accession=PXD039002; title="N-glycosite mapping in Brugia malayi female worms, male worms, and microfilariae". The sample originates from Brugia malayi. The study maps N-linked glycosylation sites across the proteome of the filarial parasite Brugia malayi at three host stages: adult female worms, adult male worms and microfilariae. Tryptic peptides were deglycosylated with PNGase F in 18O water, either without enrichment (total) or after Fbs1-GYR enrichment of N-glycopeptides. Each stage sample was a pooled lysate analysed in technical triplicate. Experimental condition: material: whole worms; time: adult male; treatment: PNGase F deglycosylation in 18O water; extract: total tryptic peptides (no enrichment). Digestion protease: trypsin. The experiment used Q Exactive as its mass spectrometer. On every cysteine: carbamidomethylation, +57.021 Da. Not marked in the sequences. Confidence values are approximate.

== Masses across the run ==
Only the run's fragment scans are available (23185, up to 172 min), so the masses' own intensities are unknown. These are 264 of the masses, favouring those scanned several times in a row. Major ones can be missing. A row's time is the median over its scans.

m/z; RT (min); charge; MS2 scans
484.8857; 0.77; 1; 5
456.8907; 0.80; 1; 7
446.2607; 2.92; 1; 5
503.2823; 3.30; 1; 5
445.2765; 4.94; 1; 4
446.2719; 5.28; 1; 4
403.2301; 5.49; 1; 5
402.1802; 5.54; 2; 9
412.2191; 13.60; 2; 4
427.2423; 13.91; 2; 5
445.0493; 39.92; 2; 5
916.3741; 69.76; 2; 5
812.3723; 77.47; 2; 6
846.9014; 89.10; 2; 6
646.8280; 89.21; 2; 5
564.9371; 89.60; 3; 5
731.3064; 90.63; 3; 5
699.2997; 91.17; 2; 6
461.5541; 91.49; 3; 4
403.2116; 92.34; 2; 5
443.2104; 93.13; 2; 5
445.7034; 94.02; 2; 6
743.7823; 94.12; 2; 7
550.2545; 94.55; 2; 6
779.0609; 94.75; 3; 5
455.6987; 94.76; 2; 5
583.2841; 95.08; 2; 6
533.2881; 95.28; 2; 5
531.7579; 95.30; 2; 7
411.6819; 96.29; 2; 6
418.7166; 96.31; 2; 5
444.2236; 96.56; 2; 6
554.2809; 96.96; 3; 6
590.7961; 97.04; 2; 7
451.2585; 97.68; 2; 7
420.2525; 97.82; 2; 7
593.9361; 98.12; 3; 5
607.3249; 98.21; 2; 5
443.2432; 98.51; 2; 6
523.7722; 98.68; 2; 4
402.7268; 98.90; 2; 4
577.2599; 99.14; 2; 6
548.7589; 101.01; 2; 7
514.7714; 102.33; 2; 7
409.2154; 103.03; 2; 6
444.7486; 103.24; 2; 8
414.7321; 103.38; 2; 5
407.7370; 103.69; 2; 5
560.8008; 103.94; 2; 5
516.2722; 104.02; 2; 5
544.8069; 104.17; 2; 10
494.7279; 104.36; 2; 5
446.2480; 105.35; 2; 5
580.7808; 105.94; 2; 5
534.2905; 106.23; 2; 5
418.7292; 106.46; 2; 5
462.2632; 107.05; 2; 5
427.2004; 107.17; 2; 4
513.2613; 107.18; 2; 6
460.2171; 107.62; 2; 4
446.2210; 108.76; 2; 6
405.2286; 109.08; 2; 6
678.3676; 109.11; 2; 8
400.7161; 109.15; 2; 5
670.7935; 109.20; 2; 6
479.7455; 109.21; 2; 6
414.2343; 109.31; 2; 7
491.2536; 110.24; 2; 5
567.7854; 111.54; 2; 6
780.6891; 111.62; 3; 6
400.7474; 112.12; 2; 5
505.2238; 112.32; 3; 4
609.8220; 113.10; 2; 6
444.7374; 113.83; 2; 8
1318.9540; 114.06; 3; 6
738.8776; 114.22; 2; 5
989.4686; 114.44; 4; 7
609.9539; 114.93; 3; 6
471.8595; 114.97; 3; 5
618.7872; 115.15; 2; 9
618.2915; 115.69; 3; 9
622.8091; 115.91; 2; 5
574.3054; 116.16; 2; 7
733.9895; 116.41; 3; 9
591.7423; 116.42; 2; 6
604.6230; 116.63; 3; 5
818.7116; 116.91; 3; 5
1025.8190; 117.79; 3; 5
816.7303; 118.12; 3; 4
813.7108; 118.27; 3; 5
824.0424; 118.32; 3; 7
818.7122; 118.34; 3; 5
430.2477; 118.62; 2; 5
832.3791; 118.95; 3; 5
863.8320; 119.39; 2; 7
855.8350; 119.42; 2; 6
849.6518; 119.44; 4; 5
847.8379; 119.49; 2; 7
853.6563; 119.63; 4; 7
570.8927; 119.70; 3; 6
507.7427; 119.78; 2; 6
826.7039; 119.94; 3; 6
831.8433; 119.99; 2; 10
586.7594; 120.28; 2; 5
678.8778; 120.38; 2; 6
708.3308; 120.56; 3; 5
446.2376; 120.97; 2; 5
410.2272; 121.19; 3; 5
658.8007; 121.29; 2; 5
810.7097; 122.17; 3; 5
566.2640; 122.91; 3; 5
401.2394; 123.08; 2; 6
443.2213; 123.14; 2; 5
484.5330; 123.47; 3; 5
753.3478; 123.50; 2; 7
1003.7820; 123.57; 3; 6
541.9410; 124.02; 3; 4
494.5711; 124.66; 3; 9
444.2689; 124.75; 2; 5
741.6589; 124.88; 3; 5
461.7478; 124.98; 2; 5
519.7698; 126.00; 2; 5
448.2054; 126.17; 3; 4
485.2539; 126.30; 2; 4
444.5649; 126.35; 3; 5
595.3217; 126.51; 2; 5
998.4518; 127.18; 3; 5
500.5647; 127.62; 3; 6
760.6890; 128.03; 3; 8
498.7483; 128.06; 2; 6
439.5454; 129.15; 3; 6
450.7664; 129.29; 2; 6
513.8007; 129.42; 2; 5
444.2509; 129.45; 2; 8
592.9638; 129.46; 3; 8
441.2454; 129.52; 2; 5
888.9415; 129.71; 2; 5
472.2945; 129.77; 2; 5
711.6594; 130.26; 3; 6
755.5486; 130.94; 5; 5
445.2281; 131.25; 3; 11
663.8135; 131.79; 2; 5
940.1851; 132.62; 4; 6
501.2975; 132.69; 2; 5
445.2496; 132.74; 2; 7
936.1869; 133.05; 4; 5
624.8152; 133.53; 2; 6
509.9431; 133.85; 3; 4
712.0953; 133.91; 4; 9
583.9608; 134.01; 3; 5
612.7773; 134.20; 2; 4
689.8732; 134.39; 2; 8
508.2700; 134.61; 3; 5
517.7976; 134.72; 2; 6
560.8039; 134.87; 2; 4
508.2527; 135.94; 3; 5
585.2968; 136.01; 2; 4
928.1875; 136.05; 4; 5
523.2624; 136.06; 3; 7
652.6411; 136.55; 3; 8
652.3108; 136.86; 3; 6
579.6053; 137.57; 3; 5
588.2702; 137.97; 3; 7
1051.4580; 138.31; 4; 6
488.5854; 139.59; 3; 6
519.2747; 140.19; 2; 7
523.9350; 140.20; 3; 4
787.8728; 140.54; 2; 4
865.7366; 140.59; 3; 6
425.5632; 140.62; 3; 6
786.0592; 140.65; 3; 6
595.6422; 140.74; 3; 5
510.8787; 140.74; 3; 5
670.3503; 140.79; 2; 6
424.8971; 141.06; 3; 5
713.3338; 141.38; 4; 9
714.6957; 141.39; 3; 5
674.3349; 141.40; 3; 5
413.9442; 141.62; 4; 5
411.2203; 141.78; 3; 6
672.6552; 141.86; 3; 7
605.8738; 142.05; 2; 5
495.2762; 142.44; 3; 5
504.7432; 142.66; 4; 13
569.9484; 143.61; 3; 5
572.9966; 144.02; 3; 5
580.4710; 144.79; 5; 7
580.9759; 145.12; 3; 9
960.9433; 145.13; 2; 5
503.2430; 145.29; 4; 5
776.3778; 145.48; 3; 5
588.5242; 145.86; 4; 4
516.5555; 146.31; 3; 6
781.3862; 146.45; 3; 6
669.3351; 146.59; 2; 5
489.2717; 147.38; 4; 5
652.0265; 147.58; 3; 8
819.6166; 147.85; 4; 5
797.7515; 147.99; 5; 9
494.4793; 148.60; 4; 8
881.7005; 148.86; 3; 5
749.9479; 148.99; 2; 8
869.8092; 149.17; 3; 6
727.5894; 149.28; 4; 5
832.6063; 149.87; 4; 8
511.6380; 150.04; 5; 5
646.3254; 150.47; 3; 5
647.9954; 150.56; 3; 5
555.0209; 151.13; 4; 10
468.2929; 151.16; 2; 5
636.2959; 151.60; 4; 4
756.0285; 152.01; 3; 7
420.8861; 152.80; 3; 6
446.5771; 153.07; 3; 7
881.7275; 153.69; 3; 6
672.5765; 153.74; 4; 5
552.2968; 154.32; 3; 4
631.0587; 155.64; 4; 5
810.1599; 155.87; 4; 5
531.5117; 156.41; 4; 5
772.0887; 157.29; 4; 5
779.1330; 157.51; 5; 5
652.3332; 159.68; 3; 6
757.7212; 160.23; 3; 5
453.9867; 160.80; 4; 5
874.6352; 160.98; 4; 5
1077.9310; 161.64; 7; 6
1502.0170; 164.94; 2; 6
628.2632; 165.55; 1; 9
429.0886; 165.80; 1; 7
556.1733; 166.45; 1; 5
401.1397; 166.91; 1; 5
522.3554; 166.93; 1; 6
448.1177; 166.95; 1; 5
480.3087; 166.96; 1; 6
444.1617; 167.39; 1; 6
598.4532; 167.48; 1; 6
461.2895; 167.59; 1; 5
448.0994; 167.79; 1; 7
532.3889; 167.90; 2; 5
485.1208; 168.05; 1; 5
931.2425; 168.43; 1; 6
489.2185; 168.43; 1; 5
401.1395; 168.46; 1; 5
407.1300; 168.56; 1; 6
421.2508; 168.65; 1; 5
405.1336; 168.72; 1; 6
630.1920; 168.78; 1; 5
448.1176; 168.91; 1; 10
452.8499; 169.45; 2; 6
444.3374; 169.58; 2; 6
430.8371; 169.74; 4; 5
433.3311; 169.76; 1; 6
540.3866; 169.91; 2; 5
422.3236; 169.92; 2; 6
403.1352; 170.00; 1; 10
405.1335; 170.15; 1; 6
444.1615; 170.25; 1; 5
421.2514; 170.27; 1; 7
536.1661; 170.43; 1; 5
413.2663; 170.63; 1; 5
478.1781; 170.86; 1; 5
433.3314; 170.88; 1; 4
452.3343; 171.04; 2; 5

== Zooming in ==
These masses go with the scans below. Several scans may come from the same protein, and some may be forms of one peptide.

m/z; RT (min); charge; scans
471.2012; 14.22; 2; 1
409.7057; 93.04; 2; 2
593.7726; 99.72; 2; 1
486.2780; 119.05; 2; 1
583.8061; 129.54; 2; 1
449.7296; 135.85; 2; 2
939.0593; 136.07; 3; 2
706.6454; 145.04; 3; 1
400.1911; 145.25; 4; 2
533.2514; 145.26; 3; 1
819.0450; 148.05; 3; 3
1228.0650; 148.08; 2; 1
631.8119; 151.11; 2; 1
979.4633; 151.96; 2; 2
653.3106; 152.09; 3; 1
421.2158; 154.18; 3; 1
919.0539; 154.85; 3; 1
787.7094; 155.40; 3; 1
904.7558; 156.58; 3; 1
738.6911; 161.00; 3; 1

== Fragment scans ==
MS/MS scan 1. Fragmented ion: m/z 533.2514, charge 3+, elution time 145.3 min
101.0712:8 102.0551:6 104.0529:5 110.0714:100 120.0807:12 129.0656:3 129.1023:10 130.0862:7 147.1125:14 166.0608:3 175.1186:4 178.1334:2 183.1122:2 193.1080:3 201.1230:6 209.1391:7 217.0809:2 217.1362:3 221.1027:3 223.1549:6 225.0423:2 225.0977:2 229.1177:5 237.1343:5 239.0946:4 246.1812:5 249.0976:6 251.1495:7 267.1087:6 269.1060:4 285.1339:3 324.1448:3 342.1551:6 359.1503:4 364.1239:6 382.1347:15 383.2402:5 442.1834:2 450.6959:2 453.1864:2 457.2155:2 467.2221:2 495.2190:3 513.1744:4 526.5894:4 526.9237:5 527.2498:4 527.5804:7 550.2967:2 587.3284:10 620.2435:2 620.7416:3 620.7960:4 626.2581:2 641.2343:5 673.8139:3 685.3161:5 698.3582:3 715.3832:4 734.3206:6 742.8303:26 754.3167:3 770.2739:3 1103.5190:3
Annotated peaks: y1+ +K = 147.11, y2+ +V = 246.18, y3+ +H = 383.24, y5+ +GF = 587.33, y6+ +Q = 715.38, y9+ +MQE = 1103.52, y10++ +H = 620.80, y11++ +E = 685.32, y11+++ = 457.22, y12++ +D = 742.83, b2+ +ID = 229.12, b4+ +EH = 495.22, b5+ +M = 626.26, b6+ +Q = 754.32, b7++ +E = 442.18, y1-H2O+ = 129.10, y1-NH3+ = 130.09, y6-NH3+ = 698.36, y12-NH3++ = 734.32, a2+ = 201.12, a4+ = 467.22, precursor-H2O+++ = 527.25, precursor-NH3+++ = 527.58, HV-CO internal = 209.14, HV internal = 237.13, EH-H2O internal = 249.10, EH internal = 267.11, HM internal = 269.11, FH internal = 285.13, GFH internal = 342.16, DEH-H2O internal = 364.12, DEH internal = 382.13, DEHM internal = 513.17, Q immonium = 101.07, E immonium = 102.06, M immonium = 104.05, H immonium = 110.07, F immonium = 120.08
Ranked matches:
1. IDEHMQEQGFHVK, probability 99%

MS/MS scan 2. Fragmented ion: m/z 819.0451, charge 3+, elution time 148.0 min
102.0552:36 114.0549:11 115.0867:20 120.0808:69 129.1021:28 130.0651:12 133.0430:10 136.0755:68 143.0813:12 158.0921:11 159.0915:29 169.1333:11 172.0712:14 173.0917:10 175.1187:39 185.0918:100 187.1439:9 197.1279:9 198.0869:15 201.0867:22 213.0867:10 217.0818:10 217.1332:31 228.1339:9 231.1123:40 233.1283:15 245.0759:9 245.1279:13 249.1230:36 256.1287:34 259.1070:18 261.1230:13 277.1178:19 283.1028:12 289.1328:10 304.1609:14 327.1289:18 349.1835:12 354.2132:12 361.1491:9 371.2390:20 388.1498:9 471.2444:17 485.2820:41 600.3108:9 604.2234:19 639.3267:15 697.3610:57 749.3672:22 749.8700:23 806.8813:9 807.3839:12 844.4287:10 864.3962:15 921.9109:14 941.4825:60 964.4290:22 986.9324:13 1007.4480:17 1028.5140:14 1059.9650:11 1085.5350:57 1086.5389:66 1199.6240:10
Annotated peaks: y1+ +R = 175.12, y3+ +PV = 371.24, y4+ +N = 485.28, y5+ +D = 600.31, y6+ +P = 697.36, y6++ = 349.18, y7+ +F = 844.43, y8+ +P = 941.48, y8++ = 471.24, y9+ +S = 1028.51, y10+ +G = 1085.54, b2+ +EF = 277.12, y1-NH3+ = 158.09, y3-NH3+ = 354.21, b2-H2O+ = 259.11, b3-H2O+ = 388.15, b5-H2O+ = 604.22, a1+ = 102.06, a2+ = 249.12, PV-CO internal = 169.13, SP internal = 185.09, PV internal = 197.13, PD internal = 213.09, DT internal = 217.08, PF-CO internal = 217.13, ED internal = 245.08, PF internal = 245.13, PDN internal = 327.13, F immonium = 120.08, Y immonium = 136.08, W immonium = 159.09, y10+ isotope = 1086.54
Ranked matches:
1. EFEDTWAYNTIGSPFPDNPVR, probability 99%

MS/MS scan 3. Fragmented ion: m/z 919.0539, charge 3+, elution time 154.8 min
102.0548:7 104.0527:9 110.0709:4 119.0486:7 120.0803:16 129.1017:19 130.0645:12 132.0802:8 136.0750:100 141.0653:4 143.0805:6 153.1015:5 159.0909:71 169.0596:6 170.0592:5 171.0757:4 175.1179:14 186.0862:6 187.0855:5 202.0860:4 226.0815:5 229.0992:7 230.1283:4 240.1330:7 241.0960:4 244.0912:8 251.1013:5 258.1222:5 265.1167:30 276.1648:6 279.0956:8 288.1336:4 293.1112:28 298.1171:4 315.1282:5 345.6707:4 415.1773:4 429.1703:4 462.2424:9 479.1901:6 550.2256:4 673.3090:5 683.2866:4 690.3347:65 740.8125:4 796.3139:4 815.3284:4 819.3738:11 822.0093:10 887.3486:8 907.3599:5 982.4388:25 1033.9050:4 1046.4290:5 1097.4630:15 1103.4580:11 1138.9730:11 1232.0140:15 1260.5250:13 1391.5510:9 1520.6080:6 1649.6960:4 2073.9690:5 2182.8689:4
Annotated peaks: y1+ +R = 175.12, y2+ +T = 276.16, y3+ +W = 462.24, y5+ +PM = 690.33, y5++ = 345.67, y6+ +E = 819.37, y7+ +Y = 982.44, y8+ +D = 1097.46, y9+ +Y = 1260.53, y11+ +EM = 1520.61, y16++ = 1046.43, y17++ +N = 1103.46, y18++ +A = 1138.97, y19++ +W = 1232.01, b2+ +YE = 293.11, b3+ +W = 479.19, b4+ +A = 550.23, b7+ +NEN = 907.36, b14++ = 887.35, y5-NH3+ = 673.31, a2+ = 265.12, AN internal = 186.09, NE-H2O internal = 226.08, PM internal = 229.10, WA-CO internal = 230.13, NE internal = 244.09, YD-CO internal = 251.10, WA internal = 258.12, YD internal = 279.10, WT internal = 288.13, ANE internal = 315.13, PMW internal = 415.18, ANEN internal = 429.17, E immonium = 102.05, M immonium = 104.05, Y immonium = 136.08, W immonium = 159.09
Ranked matches:
1. YEWANENAEKEMYDYEPMWTR, probability 99%

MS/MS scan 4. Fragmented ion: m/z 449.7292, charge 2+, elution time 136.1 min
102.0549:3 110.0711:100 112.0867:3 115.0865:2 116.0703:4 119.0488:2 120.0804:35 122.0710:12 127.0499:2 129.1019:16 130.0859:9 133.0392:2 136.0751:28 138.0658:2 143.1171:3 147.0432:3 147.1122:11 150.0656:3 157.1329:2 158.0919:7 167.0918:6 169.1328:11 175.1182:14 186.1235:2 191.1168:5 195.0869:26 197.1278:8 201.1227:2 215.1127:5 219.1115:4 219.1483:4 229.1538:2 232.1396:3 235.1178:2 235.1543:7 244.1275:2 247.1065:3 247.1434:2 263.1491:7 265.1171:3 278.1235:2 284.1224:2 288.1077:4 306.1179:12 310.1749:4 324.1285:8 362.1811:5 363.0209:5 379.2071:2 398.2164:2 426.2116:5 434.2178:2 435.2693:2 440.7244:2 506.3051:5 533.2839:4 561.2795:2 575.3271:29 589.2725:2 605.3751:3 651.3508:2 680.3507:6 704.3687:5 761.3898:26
Annotated peaks: y1+ +R = 175.12, y2+ +G = 232.14, y3+ +F = 379.21, y5+ +PV = 575.33, y6+ +E = 704.37, y7+ +G = 761.39, b2+ +HG = 195.09, b3+ +E = 324.13, y1-NH3+ = 158.09, y2-NH3+ = 215.11, y3-NH3+ = 362.18, b3-H2O+ = 306.12, a2+ = 167.09, precursor-H2O++ = 440.72, PV-CO internal = 169.13, PV internal = 197.13, VF-CO internal = 219.15, VF internal = 247.14, GEP internal = 284.12, E immonium = 102.05, H immonium = 110.07, R-NH3 immonium = 112.09, F immonium = 120.08
Ranked matches:
1. HGEPVFGR, probability 99%

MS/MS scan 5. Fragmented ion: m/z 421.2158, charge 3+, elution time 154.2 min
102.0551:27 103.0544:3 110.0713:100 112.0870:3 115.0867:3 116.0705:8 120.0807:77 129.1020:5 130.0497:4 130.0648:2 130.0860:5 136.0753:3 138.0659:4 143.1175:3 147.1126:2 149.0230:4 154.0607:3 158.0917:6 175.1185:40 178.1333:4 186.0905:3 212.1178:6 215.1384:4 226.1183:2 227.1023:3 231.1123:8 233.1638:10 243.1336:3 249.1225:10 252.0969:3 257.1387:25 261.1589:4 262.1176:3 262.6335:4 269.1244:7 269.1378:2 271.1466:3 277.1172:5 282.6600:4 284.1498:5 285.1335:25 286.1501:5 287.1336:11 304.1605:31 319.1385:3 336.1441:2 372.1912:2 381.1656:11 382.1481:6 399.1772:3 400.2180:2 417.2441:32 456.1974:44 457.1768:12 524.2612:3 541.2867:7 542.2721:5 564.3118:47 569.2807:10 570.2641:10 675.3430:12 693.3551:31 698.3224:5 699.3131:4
Annotated peaks: y1+ +R = 175.12, y2+ +E = 304.16, y3+ +I = 417.24, y4+ +F = 564.31, y4++ = 282.66, y5+ +E = 693.36, b2+ +HF = 285.13, b3+ +N = 399.18, b4+ +G = 456.20, b5+ +I = 569.28, b6+ +E = 698.32, y1-NH3+ = 158.09, y2-H2O+ = 286.15, y2-NH3+ = 287.13, y3-NH3+ = 400.22, y5-H2O+ = 675.34, b3-H2O+ = 381.17, b3-NH3+ = 382.15, a2+ = 257.14, a5+ = 541.29, IE-CO internal = 215.14, FI-CO internal = 233.16, IE internal = 243.13, EF-CO internal = 249.12, FI internal = 261.16, FN internal = 262.12, EF internal = 277.12, FNG internal = 319.14, E immonium = 102.06, H immonium = 110.07, R-NH3 immonium = 112.09, F immonium = 120.08
Ranked matches:
1. HFNGIEFIER, probability 99%

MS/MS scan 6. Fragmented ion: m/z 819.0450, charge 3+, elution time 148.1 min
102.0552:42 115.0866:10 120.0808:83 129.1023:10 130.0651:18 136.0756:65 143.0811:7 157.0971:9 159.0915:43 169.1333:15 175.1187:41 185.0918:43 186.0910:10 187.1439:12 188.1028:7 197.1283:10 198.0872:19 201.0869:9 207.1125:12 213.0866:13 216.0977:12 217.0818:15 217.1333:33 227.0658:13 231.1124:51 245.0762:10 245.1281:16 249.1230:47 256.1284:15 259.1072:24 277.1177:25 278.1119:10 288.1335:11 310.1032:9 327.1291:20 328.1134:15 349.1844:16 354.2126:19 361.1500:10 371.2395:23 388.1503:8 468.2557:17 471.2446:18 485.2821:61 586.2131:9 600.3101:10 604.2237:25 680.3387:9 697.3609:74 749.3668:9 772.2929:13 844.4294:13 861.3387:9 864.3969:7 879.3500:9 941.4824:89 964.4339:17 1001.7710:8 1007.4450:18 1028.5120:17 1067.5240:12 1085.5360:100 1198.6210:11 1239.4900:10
Same precursor as scan 2 and at about the same time. Shared peaks include that scan's y5+, y6+, y6++, y7+, y8+, y8++, y9+ and y10+.
Annotated peaks: y1+ +R = 175.12, y3+ +PV = 371.24, y4+ +N = 485.28, y5+ +D = 600.31, y6+ +P = 697.36, y6++ = 349.18, y7+ +F = 844.43, y8+ +P = 941.48, y8++ = 471.24, y9+ +S = 1028.51, y10+ +G = 1085.54, y11+ +I = 1198.62, b2+ +EF = 277.12, b7+ = 879.35, y3-NH3+ = 354.21, y4-NH3+ = 468.26, y6-NH3+ = 680.34, y10-H2O+ = 1067.52, b2-H2O+ = 259.11, b3-H2O+ = 388.15, b5-H2O+ = 604.22, b7-H2O+ = 861.34, b10-H2O+ = 1239.49, a1+ = 102.06, a2+ = 249.12, SP-CO internal = 157.10, PV-CO internal = 169.13, SP internal = 185.09, NT-CO internal = 188.10, PV internal = 197.13, NT-H2O internal = 198.09, PD internal = 213.09, NT internal = 216.10, DT internal = 217.08, PF-CO internal = 217.13, ED-H2O internal = 227.07, ED internal = 245.08, PF internal = 245.13, YN internal = 278.11, TW internal = 288.13, PDN internal = 327.13, F immonium = 120.08, Y immonium = 136.08, W immonium = 159.09
Ranked matches:
1. EFEDTWAYNTIGSPFPDNPVR, probability 99%

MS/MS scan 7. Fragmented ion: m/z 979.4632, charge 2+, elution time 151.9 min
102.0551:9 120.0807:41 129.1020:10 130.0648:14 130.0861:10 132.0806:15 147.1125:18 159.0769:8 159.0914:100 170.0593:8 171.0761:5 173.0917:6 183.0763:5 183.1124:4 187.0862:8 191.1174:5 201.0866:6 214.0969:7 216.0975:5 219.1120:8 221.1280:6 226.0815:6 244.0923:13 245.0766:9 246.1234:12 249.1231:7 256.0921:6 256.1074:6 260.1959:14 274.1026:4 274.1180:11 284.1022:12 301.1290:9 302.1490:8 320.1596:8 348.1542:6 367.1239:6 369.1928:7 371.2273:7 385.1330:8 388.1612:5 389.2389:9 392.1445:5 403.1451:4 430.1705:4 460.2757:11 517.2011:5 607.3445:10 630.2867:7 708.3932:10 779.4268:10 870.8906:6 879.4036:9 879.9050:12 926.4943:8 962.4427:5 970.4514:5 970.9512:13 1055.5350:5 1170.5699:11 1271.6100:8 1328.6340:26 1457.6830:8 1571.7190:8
Annotated peaks: y1+ +K = 147.11, y2+ +I = 260.20, y3+ +E = 389.24, y4+ +A = 460.28, y5+ +F = 607.34, y6+ +T = 708.39, y7+ +A = 779.43, y8+ +F = 926.49, y9+ +E = 1055.54, y10+ +D = 1170.57, y11+ +T = 1271.61, y12+ +G = 1328.63, y13+ +E = 1457.68, y14+ +N = 1571.72, y15++ +W = 879.40, b5+ = 630.29, y1-H2O+ = 129.10, y1-NH3+ = 130.09, y3-H2O+ = 371.23, y15-NH3++ = 870.89, b2-H2O+ = 183.11, b3-H2O+ = 369.19, precursor-H2O++ = 970.45, precursor-NH3++ = 970.95, GT internal = 159.08, AT internal = 173.09, AE-H2O internal = 183.08, FA-CO internal = 191.12, AE internal = 201.09, NE-CO internal = 216.10, FA internal = 219.11, TF-CO internal = 221.13, NE-H2O internal = 226.08, NE internal = 244.09, DE internal = 245.08, SW-CO internal = 246.12, TF internal = 249.12, GTD-H2O internal = 256.09, SW-H2O internal = 256.11, GTD internal = 274.10, SW internal = 274.12, WN internal = 301.13, FAT-H2O internal = 302.15, FAT internal = 320.16, EFA internal = 348.15, SWN internal = 388.16, DEF internal = 392.14, EGTD internal = 403.15, WNE internal = 430.17, SWNE internal = 517.20, E immonium = 102.06, F immonium = 120.08, W immonium = 159.09, y15++ isotope = 879.91
Ranked matches:
1. ISWNEGTDEFATFAEIK, probability 99%

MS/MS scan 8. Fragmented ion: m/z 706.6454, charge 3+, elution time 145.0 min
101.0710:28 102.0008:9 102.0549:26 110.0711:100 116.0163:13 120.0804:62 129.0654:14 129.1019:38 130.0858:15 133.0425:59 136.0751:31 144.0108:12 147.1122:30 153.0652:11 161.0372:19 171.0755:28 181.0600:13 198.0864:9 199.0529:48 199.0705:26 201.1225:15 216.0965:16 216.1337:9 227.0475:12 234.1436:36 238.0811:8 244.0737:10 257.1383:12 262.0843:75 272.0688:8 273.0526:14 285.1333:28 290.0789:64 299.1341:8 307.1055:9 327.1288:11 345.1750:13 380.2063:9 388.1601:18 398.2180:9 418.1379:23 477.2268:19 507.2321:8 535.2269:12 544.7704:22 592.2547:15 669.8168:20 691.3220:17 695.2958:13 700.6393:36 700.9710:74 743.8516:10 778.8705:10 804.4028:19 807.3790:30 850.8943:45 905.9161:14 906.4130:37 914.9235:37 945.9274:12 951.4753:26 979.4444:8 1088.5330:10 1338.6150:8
Annotated peaks: y1+ +K = 147.11, y2+ +S = 234.14, y4+ +NE = 477.23, y5+ +D = 592.25, y6+ +V = 691.32, y7+ +I = 804.40, y8+ +F = 951.48, y9+ +H = 1088.53, y9++ = 544.77, y11+ +SY = 1338.62, y11++ = 669.82, y13++ +AF = 778.87, y14++ +G = 807.38, y15++ +S = 850.89, y16++ +Q = 914.92, y17++ +E = 979.44, b2+ +CE = 290.08, b3+ +Q = 418.14, y1-H2O+ = 129.10, y1-NH3+ = 130.09, y2-H2O+ = 216.13, y3-H2O+ = 345.18, y16-H2O++ = 905.92, y16-NH3++ = 906.41, b2-H2O+ = 272.07, a1+ = 133.04, a2+ = 262.08, precursor-H2O+++ = 700.64, precursor-NH3+++ = 700.97, GA internal = 129.07, QS-H2O internal = 198.09, QS internal = 216.10, HF-CO internal = 257.14, HF internal = 285.13, SYH internal = 388.16, HFI internal = 398.22, FSYH internal = 535.23, Q immonium = 101.07, E immonium = 102.05, H immonium = 110.07, F immonium = 120.08, Y immonium = 136.08
Ranked matches:
1. CEQSGAFSYHFIVDNESK, probability 99%

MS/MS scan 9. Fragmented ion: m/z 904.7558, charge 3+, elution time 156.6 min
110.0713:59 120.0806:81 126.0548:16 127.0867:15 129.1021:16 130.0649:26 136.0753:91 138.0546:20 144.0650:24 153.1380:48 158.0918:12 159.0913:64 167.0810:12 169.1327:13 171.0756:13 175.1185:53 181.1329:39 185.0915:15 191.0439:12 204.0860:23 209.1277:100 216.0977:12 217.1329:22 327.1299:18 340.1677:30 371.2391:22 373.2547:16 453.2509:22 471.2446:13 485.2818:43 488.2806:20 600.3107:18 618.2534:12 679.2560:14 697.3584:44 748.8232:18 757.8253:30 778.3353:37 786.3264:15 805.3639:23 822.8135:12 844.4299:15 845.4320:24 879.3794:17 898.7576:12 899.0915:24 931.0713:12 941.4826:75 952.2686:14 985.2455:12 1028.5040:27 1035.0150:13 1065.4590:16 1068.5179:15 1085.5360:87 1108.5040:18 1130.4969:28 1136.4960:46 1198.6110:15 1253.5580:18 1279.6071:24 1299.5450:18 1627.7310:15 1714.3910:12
Against scan 2, the neutral mass is about 257.13 Da heavier. The peaks in common include scan 2's y4+, y5+, y6+, y7+, y8+, y8++, y9+ and y10+.
Annotated peaks: y1+ +R = 175.12, y3+ +PV = 371.24, y4+ +N = 485.28, y5+ +D = 600.31, y6+ +P = 697.36, y7+ +F = 844.43, y8+ +P = 941.48, y8++ = 471.24, y9+ +S = 1028.50, y10+ +G = 1085.54, y11+ +I = 1198.61, b6+ = 778.34, b7+ +T = 879.38, b8+ +W = 1065.46, b9+ +A = 1136.50, b10+ +Y = 1299.55, b12++ +NT = 757.83, b13+ +I = 1627.73, y1-NH3+ = 158.09, y10-NH3+ = 1068.52, b12-H2O++ = 748.82, b13-H2O++ = 805.36, a9+ = 1108.50, precursor-H2O+++ = 898.76, precursor-NH3+++ = 899.09, SP-H2O internal = 167.08, SP internal = 185.09, NT internal = 216.10, PDN internal = 327.13, F immonium = 120.08, Y immonium = 136.08, W immonium = 159.09
Ranked matches:
1. TREFEDTWAYNTIGSPFPDNPVR, probability 90%

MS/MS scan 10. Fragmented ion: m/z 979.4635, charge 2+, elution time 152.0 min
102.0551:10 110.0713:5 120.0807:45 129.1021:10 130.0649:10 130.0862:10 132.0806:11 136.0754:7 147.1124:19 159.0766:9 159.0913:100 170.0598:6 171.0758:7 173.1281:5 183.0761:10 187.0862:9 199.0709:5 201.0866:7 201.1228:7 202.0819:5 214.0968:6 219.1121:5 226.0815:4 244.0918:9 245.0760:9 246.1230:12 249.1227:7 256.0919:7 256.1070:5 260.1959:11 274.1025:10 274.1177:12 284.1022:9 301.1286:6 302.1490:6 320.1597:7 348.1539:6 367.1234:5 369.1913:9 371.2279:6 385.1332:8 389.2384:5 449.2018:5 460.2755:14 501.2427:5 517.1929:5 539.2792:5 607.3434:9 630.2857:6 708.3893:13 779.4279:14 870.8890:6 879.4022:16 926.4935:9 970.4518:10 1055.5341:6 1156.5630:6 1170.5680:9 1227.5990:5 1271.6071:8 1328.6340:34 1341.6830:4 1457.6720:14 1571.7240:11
The same precursor as scan 7 and at about the same time. Recurring here: that scan's y8+, y9+, y10+, y11+, y12+, y13+, y14+ and y15++.
Annotated peaks: y1+ +K = 147.11, y2+ +I = 260.20, y3+ +E = 389.24, y4+ +A = 460.28, y5+ +F = 607.34, y6+ +T = 708.39, y7+ +A = 779.43, y8+ +F = 926.49, y9+ +E = 1055.53, y10+ +D = 1170.57, y11+ +T = 1271.61, y12+ +G = 1328.63, y13+ +E = 1457.67, y14+ +N = 1571.72, y15++ +W = 879.40, b2+ +IS = 201.12, b4+ +WN = 501.24, b5+ +E = 630.29, y1-H2O+ = 129.10, y1-NH3+ = 130.09, y3-H2O+ = 371.23, y15-NH3++ = 870.89, b3-H2O+ = 369.19, a2+ = 173.13, precursor-H2O++ = 970.45, GT internal = 159.08, AE-H2O internal = 183.08, AE internal = 201.09, FA internal = 219.11, NE-H2O internal = 226.08, NE internal = 244.09, DE internal = 245.08, SW-CO internal = 246.12, TF internal = 249.12, GTD-H2O internal = 256.09, SW-H2O internal = 256.11, GTD internal = 274.10, SW internal = 274.12, WN internal = 301.13, FAT-H2O internal = 302.15, FAT internal = 320.16, EFA internal = 348.15, EFAT internal = 449.20, E immonium = 102.06, F immonium = 120.08, W immonium = 159.09
Ranked matches:
1. ISWNEGTDEFATFAEIK, probability 99%

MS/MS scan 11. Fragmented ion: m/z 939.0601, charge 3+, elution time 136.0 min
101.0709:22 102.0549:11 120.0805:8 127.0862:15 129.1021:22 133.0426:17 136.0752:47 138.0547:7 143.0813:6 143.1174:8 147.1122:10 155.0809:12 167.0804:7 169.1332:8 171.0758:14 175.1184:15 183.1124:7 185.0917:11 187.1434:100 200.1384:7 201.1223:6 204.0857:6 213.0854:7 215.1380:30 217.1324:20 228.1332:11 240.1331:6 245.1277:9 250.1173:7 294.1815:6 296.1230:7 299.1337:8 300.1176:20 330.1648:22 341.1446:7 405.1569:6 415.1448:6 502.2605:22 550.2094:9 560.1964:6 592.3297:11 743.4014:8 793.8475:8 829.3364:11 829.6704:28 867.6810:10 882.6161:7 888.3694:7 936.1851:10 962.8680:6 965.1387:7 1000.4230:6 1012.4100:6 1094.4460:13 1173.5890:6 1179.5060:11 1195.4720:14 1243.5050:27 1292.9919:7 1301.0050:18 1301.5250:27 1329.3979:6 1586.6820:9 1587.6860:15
Annotated peaks: y1+ +K = 147.11, y5+ = 592.33, y10+ = 1179.51, y13+ +PFY = 1586.68, y13++ = 793.85, y16++ +NYC = 1012.41, y20++ = 1243.51, y20+++ = 829.34, y21++ +D = 1301.01, y21+++ = 867.68, b2+ +TL = 215.14, b3+ +D = 330.16, y1-H2O+ = 129.10, b8-H2O+ = 888.37, a2+ = 187.14, DPS internal = 300.12, CPF internal = 405.16, DPSD internal = 415.14, Q immonium = 101.07, E immonium = 102.05, F immonium = 120.08, C(cam) immonium = 133.04, Y immonium = 136.08, y20+++ isotope = 829.67, y13+ isotope = 1587.69
Ranked matches:
1. TLDPSDYNYCPFYNQDDDSTEKK, probability 90%

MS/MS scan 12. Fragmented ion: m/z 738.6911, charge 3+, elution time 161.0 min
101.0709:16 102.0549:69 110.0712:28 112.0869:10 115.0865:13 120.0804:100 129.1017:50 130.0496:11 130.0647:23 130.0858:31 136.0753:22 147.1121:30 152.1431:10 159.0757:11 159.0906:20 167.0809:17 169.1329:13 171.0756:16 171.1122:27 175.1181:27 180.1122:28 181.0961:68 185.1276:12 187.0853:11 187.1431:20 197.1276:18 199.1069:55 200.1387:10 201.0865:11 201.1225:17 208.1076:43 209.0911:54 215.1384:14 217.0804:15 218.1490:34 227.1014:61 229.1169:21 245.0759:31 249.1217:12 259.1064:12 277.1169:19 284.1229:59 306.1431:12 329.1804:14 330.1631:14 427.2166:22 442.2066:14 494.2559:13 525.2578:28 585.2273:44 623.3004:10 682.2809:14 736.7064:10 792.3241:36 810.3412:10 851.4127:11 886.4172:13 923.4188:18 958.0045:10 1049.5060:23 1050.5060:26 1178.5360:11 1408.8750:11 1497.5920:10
Annotated peaks: y1+ +K = 147.11, y2+ +A = 218.15, y4+ +FE = 494.26, y5+ +E = 623.30, y7+ +LD = 851.41, y9+ +PT = 1049.51, y9++ = 525.26, y10+ +E = 1178.54, b7+ = 810.34, b8+ +L = 923.42, y1-H2O+ = 129.10, y1-NH3+ = 130.09, y2-H2O+ = 200.14, y2-NH3+ = 201.12, y3-H2O+ = 329.18, y3-NH3+ = 330.16, b2-H2O+ = 208.11, b2-NH3+ = 209.09, b3-NH3+ = 306.14, b7-H2O+ = 792.32, a1+ = 101.07, PEG internal = 284.12, PTLD internal = 427.22, PEGWD internal = 585.23, PPEGWD internal = 682.28, E immonium = 102.05, F immonium = 120.08, W immonium = 159.09, y9+ isotope = 1050.51
Ranked matches:
1. QPPEGWDLIEPTLDEFEAK, probability 99%

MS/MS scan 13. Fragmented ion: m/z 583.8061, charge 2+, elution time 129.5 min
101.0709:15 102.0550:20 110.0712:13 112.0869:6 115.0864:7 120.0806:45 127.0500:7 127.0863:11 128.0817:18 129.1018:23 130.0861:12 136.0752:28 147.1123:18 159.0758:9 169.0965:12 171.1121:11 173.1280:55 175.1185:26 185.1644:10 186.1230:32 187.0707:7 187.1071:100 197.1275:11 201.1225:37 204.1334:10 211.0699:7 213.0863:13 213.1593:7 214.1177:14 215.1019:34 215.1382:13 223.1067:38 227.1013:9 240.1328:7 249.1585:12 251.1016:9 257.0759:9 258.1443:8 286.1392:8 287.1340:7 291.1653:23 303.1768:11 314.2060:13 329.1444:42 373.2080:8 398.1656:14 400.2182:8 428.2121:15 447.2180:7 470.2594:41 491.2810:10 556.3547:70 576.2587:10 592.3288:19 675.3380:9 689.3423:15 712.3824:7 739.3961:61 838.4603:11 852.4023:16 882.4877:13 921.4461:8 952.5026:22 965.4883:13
Annotated peaks: y1+ +K = 147.11, y2+ +G = 204.13, y3+ +S = 291.17, y5+ +SI = 491.28, y6+ +T = 592.33, y7+ +F = 739.40, y8+ +V = 838.46, y9+ +N = 952.50, b2+ +DV = 215.10, b3+ +N = 329.14, b4+ +V = 428.21, y1-H2O+ = 129.10, y1-NH3+ = 130.09, y2-H2O+ = 186.12, a2+ = 187.11, a4+ = 400.22, ISG-H2O internal = 240.13, ISG internal = 258.14, F immonium = 120.08
Ranked matches:
1. DVNVFTSISGK, probability 99%

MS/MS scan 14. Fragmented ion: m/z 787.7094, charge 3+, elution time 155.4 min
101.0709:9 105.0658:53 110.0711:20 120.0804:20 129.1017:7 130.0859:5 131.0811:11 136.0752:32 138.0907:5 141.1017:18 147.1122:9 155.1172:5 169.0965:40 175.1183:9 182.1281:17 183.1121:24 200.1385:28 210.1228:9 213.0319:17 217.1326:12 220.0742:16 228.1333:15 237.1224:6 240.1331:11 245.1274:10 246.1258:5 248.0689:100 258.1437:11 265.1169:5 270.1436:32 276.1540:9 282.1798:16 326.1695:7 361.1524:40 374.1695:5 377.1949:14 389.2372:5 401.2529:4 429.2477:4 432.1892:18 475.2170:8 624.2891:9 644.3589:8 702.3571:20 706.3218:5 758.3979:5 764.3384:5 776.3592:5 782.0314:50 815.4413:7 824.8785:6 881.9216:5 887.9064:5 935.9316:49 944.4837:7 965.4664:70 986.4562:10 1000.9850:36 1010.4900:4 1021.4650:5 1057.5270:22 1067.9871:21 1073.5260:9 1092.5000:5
Annotated peaks: y1+ +K = 147.11, y2+ +E = 276.15, y3+ +I = 389.24, y6+ +PSA = 644.36, y7+ +N = 758.40, y9+ +HD = 1010.49, y14++ = 824.88, y17++ +PAL = 965.47, y18++ +A = 1000.99, y19++ +I = 1057.53, b2+ +SC = 248.07, b3+ +I = 361.15, b4+ +A = 432.19, y1-H2O+ = 129.10, y1-NH3+ = 130.09, y2-H2O+ = 258.14, a2+ = 220.07, precursor-NH3+++ = 782.03, AP-CO internal = 141.10, AP internal = 169.10, APA internal = 240.13, IAP internal = 282.18, PALF internal = 429.25, Q immonium = 101.07, H immonium = 110.07, F immonium = 120.08
Ranked matches:
1. SCIAPALFFDQTHDNPSAIEK, probability 99%
Probable co-eluting peptide: QVYTPFVDDSHEELPLDMAR, 3+, precursor 788.04. Ions: y1+ = 175.12, b2+ = 228.13, y3+ = 377.19, y6+ = 702.36, y7+ = 815.44, y8+ = 944.48, y9+ = 1073.53

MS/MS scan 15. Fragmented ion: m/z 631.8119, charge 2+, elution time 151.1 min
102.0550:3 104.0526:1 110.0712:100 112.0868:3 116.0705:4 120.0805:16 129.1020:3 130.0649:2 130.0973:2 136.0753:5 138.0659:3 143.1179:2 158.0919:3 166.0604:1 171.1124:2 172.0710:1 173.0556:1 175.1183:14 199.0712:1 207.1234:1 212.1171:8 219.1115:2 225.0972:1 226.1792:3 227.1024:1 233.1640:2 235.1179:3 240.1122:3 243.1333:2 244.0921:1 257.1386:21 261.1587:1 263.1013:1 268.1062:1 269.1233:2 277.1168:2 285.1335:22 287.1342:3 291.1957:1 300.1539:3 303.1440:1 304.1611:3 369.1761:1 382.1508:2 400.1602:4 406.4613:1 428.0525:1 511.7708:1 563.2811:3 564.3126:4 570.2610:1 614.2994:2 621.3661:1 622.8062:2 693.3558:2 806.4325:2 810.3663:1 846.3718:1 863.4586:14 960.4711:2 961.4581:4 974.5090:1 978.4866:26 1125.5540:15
Compared with scan 5, this peptide measures about 0.98 Da heavier. The peaks in common include that scan's b2+, y1+, y2+, y4+ and y5+. Shifted by that mass: scan 5's b3+ to 400.16, b5+ to 570.26.
Annotated peaks: y1+ +R = 175.12, y2+ +E = 304.16, y4+ +FI = 564.31, y5+ +E = 693.36, y6+ +I = 806.43, y7+ +G = 863.46, y8+ +N(deam) = 978.49, y9+ +F = 1125.55, y9++ = 563.28, b2+ +HF = 285.13, b3+ +N(deam) = 400.16, b5+ +GI = 570.26, b7+ +EF = 846.37, y1-NH3+ = 158.09, y2-NH3+ = 287.13, y8-H2O+ = 960.47, y8-NH3+ = 961.46, b3-H2O+ = 382.15, a2+ = 257.14, precursor-H2O++ = 622.81, GI-CO internal = 143.12, GI internal = 171.11, N(deam)G internal = 173.06, FI-CO internal = 233.16, IE internal = 243.13, FI internal = 261.16, FN(deam) internal = 263.10, EF internal = 277.12, GIE internal = 300.15, E immonium = 102.06, H immonium = 110.07, R-NH3 immonium = 112.09, F immonium = 120.08
Ranked matches:
1. HFN(deam)GIEFIER, probability 99%

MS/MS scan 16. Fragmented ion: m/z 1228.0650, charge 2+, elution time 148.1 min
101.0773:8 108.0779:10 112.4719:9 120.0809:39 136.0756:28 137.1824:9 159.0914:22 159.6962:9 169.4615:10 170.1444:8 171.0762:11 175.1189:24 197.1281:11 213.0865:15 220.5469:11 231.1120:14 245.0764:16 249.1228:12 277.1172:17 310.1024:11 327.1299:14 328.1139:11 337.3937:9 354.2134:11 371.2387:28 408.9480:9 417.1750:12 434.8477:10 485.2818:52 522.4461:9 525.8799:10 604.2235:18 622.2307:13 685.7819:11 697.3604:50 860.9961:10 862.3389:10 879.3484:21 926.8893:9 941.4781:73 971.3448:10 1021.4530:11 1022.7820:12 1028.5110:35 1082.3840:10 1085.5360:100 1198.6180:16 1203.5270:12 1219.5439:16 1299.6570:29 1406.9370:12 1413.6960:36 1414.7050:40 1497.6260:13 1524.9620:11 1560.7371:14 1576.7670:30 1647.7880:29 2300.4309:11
The same neutral mass as scan 2, in a different charge state and at about the same time. Recurring here: scan 2's b2+, y1+, y3+, y4+, y6+, y8+, y9+ and y10+.
Annotated peaks: y1+ +R = 175.12, y3+ +PV = 371.24, y4+ +N = 485.28, y6+ +PD = 697.36, y8+ +PF = 941.48, y9+ +S = 1028.51, y10+ +G = 1085.54, y11+ +I = 1198.62, y12+ +T = 1299.66, y13+ +N = 1413.70, y14+ +Y = 1576.77, b2+ +EF = 277.12, b5+ +EDT = 622.23, b7+ +WA = 879.35, y3-NH3+ = 354.21, b5-H2O+ = 604.22, a2+ = 249.12, precursor-NH3++ = 1219.54, PV internal = 197.13, PD internal = 213.09, ED internal = 245.08, PDN internal = 327.13, F immonium = 120.08, Y immonium = 136.08, W immonium = 159.09, y13+ isotope = 1414.71
Ranked matches:
1. EFEDTWAYNTIGSPFPDNPVR, probability 99%

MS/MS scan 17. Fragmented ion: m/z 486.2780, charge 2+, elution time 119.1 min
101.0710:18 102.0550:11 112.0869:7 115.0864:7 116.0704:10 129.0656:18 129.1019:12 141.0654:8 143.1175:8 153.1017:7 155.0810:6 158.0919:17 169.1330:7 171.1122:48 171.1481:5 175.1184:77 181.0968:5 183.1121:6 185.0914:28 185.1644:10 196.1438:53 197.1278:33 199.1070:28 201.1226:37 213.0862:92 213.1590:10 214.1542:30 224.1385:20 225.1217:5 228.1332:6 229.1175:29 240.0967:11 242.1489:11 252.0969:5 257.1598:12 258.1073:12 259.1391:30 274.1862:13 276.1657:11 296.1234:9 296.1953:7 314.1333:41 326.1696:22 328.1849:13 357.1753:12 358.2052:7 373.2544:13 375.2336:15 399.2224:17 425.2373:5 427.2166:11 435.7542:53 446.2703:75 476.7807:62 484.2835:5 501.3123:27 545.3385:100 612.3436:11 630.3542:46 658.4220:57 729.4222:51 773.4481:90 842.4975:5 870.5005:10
Annotated peaks: y1+ +R = 175.12, y2+ +T = 276.17, y3+ +V = 375.23, y4+ +A = 446.27, y5+ +V = 545.34, y6+ +I = 658.42, y7+ +D = 773.45, y8+ +P = 870.50, y8++ = 435.75, b2+ +TP = 199.11, b3+ +D = 314.13, b4+ +I = 427.22, y1-NH3+ = 158.09, y2-NH3+ = 259.14, y3-NH3+ = 358.21, b2-H2O+ = 181.10, b3-H2O+ = 296.12, a2+ = 171.11, a4+ = 399.22, VT-H2O internal = 183.11, PD-CO internal = 185.09, IV-CO internal = 185.16, VT internal = 201.12, PD internal = 213.09, IV internal = 213.16, DI internal = 229.12, PDI internal = 326.17, DIV internal = 328.18, PDIV internal = 425.24, R-NH3 immonium = 112.09
Ranked matches:
1. TPDIVAVTR, probability 99%
Probable co-eluting peptide: QLVEQVVR, 2+, precursor 485.79. Ions: b2+ = 242.15, y2+ = 274.19, y3+ = 373.25, y4+ = 501.31, y5+ = 630.35, y6+ = 729.42

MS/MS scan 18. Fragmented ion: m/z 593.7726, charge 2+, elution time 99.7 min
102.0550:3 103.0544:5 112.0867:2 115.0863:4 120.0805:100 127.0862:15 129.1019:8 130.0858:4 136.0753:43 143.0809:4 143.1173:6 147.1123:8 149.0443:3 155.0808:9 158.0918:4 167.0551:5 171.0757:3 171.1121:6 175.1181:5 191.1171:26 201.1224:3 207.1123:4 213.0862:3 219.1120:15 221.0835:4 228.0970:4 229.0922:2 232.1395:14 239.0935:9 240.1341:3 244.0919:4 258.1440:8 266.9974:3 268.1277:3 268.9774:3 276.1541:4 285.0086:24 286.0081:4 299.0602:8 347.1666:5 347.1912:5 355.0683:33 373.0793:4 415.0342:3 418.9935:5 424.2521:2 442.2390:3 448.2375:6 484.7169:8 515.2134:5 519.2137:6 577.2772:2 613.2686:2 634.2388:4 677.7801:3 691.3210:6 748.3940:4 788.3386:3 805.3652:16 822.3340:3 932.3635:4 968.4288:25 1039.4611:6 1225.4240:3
Annotated peaks: y1+ +K = 147.11, y2+ +E = 276.15, y3+ +A = 347.19, y4+ +T = 448.24, y5+ +E = 577.28, y6+ +N = 691.32, y7+ +N = 805.37, y8+ +Y = 968.43, y8++ = 484.72, y9+ +A = 1039.46, b2+ +FA = 219.11, y1-H2O+ = 129.10, y1-NH3+ = 130.09, y2-H2O+ = 258.14, y7-NH3+ = 788.34, b7-H2O+ = 822.33, a2+ = 191.12, NN internal = 229.09, NE internal = 244.09, E immonium = 102.06, F immonium = 120.08, Y immonium = 136.08
Ranked matches:
1. FAYNNETAEK, probability 99%

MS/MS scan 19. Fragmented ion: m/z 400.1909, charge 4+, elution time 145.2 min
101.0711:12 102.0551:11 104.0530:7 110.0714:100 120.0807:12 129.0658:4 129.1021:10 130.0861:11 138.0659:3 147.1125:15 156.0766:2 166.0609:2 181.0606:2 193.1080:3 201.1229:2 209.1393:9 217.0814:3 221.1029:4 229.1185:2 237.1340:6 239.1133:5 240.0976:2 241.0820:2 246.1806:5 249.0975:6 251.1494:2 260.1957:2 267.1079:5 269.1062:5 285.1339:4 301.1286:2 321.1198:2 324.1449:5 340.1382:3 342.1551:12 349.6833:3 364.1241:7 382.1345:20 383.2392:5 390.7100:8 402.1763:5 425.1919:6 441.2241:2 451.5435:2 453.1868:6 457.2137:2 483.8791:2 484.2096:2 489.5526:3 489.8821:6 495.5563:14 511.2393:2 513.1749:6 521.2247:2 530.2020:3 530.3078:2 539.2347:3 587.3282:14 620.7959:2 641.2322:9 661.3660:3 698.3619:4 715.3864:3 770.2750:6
Same neutral mass as scan 1, in a different charge state and at about the same time. Shared peaks include scan 1's b2+, y1+, y2+, y3+, y5+, y6+, y10++ and y11+++.
Annotated peaks: y1+ +K = 147.11, y2+ +V = 246.18, y3+ +H = 383.24, y4+ +F = 530.31, y5+ +G = 587.33, y6+ +Q = 715.39, y10++ = 620.80, y11+++ +E = 457.21, y12+++ +D = 495.56, b2+ +ID = 229.12, y1-H2O+ = 129.10, y1-NH3+ = 130.09, y6-NH3+ = 698.36, y6-NH3++ = 349.68, a2+ = 201.12, HV-CO internal = 209.14, HV internal = 237.13, EH-CO internal = 239.11, EH-H2O internal = 249.10, EH internal = 267.11, HM internal = 269.11, FH internal = 285.13, GFH internal = 342.16, DEH-H2O internal = 364.12, DEH internal = 382.13, GFHV internal = 441.22, DEHM internal = 513.17, Q immonium = 101.07, E immonium = 102.06, M immonium = 104.05, H immonium = 110.07, F immonium = 120.08
Ranked matches:
1. IDEHMQEQGFHVK, probability 99%

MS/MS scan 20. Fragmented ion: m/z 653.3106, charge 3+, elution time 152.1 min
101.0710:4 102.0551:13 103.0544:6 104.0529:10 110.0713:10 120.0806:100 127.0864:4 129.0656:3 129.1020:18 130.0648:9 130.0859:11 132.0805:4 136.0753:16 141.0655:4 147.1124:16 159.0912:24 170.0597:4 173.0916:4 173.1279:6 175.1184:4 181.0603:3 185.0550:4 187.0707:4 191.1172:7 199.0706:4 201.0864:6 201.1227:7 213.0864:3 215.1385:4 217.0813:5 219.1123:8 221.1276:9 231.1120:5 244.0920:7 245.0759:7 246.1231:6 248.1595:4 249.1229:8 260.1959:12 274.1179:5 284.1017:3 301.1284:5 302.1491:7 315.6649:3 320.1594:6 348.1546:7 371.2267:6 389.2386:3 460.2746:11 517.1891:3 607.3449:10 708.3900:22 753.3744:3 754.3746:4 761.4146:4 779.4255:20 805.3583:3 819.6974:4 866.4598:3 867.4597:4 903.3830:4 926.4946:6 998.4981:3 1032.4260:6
The same neutral mass as scan 7, in a different charge state and at about the same time. Shared peaks include scan 7's y1+, y2+, y3+, y4+, y5+, y6+, y7+ and y8+.
Annotated peaks: y1+ +K = 147.11, y2+ +I = 260.20, y3+ +E = 389.24, y4+ +A = 460.27, y5+ +F = 607.34, y6+ +T = 708.39, y7+ +A = 779.43, y8+ +F = 926.49, b2+ +IS = 201.12, b8+ = 903.38, b9+ +E = 1032.43, y1-H2O+ = 129.10, y1-NH3+ = 130.09, y3-H2O+ = 371.23, y7-H2O+ = 761.41, a2+ = 173.13, AT internal = 173.09, EG internal = 187.07, FA-CO internal = 191.12, TD-H2O internal = 199.07, AE internal = 201.09, TD internal = 217.08, FA internal = 219.11, TF-CO internal = 221.13, TF-H2O internal = 231.11, NE internal = 244.09, DE internal = 245.08, SW-CO internal = 246.12, TF internal = 249.12, SW internal = 274.12, WN internal = 301.13, FAT-H2O internal = 302.15, FAT internal = 320.16, EFA internal = 348.15, E immonium = 102.06, F immonium = 120.08, W immonium = 159.09
Ranked matches:
1. ISWNEGTDEFATFAEIK, probability 99%

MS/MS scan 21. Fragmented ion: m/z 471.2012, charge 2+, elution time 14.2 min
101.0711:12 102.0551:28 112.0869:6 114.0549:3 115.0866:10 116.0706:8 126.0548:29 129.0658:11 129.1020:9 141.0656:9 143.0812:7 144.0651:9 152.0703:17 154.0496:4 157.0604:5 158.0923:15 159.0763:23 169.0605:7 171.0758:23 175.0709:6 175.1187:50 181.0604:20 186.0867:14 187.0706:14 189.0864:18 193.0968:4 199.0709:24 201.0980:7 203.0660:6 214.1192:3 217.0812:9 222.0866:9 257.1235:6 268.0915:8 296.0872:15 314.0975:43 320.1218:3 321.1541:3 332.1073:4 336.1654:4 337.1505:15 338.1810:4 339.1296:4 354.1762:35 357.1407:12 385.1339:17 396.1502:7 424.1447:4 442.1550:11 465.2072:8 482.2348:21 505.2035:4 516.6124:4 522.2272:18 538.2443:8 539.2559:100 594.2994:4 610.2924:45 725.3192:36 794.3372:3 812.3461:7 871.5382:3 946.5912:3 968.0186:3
Annotated peaks: nothing assigned
Ranked matches: unknown

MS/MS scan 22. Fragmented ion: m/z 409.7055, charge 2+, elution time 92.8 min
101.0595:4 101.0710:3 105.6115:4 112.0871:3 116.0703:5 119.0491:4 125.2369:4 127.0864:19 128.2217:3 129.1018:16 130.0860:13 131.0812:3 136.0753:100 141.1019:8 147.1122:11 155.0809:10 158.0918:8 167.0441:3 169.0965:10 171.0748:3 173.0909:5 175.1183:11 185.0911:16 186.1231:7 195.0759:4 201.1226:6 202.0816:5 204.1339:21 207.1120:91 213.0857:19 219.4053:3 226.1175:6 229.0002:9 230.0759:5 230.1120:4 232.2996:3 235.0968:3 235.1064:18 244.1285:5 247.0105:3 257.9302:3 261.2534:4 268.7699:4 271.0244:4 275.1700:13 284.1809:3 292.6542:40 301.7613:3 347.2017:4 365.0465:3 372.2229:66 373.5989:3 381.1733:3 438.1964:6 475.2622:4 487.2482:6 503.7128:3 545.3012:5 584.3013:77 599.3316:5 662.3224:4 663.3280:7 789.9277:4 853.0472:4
Annotated peaks: y1+ +K = 147.11, y2+ +G = 204.13, y3+ +A = 275.17, y4+ +P = 372.22, y5+ +D = 487.25, y5++ = 244.13, y6+ +P = 584.30, y6++ = 292.65, b2+ +AY = 235.11, y1-H2O+ = 129.10, y1-NH3+ = 130.09, y2-H2O+ = 186.12, a2+ = 207.11, PA-CO internal = 141.10, PA internal = 169.10, PD-CO internal = 185.09, PD internal = 213.09, PAG internal = 226.12, PDPA internal = 381.17, PDPAG internal = 438.20, Y immonium = 136.08
Ranked matches:
1. AYPDPAGK, probability 99%

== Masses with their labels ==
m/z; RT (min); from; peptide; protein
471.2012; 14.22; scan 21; unknown; -
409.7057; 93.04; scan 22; AYPDPAGK; Bm7438 (A0A0K0JSF1)
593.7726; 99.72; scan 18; FAYNNETAEK; Bma-agl-1
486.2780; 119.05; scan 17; TPDIVAVTR; Bma-agl-1
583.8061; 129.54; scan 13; DVNVFTSISGK; Bma-agl-1
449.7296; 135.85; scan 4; HGEPVFGR; Bm7438 (A0A0K0JSF1)
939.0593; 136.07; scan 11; TLDPSDYNYCPFYNQDDDSTEKK; Bma-agl-1
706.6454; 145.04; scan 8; CEQSGAFSYHFIVDNESK; Bma-agl-1
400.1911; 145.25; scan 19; IDEHMQEQGFHVK; Bma-agl-1
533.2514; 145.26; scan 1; IDEHMQEQGFHVK; Bma-agl-1
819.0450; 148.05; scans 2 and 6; EFEDTWAYNTIGSPFPDNPVR; Bm7438 (A0A0K0JSF1)
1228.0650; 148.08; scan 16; EFEDTWAYNTIGSPFPDNPVR; Bm7438 (A0A0K0JSF1)
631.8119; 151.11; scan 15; HFN(deam)GIEFIER; Bma-agl-1
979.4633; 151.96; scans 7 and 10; ISWNEGTDEFATFAEIK; Bma-agl-1
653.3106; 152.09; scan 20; ISWNEGTDEFATFAEIK; Bma-agl-1
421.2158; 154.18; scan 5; HFNGIEFIER; Bma-agl-1
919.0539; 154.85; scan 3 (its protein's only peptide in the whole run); YEWANENAEKEMYDYEPMWTR; Bma-pqn-22 (rests on one peptide)
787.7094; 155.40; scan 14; SCIAPALFFDQTHDNPSAIEK; Bma-agl-1
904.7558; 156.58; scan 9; TREFEDTWAYNTIGSPFPDNPVR; Bm7438 (A0A0K0JSF1)
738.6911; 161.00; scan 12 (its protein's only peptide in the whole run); QPPEGWDLIEPTLDEFEAK; bma-bud-31 (rests on one peptide)

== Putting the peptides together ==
- Scans 1, 5, 7, 8, 10, 11, 13, 14, 15, 17, 18, 19 and 20: 9 peptides of Glycogen debranching enzyme (Bma-agl-1, A0A4E9FDA3). These scans cover residues 58-103, 448-457, 617-637, 720-728, 1173-1182, 1188-1200 and 1368-1390 of its 1495 residues.
- Scans 2, 4, 6, 9, 16 and 22: 4 peptides of Bm7438 (Bm7438, A0A0K0JSF1). These scans cover residues 2-24 and 223-238 of its 348 residues.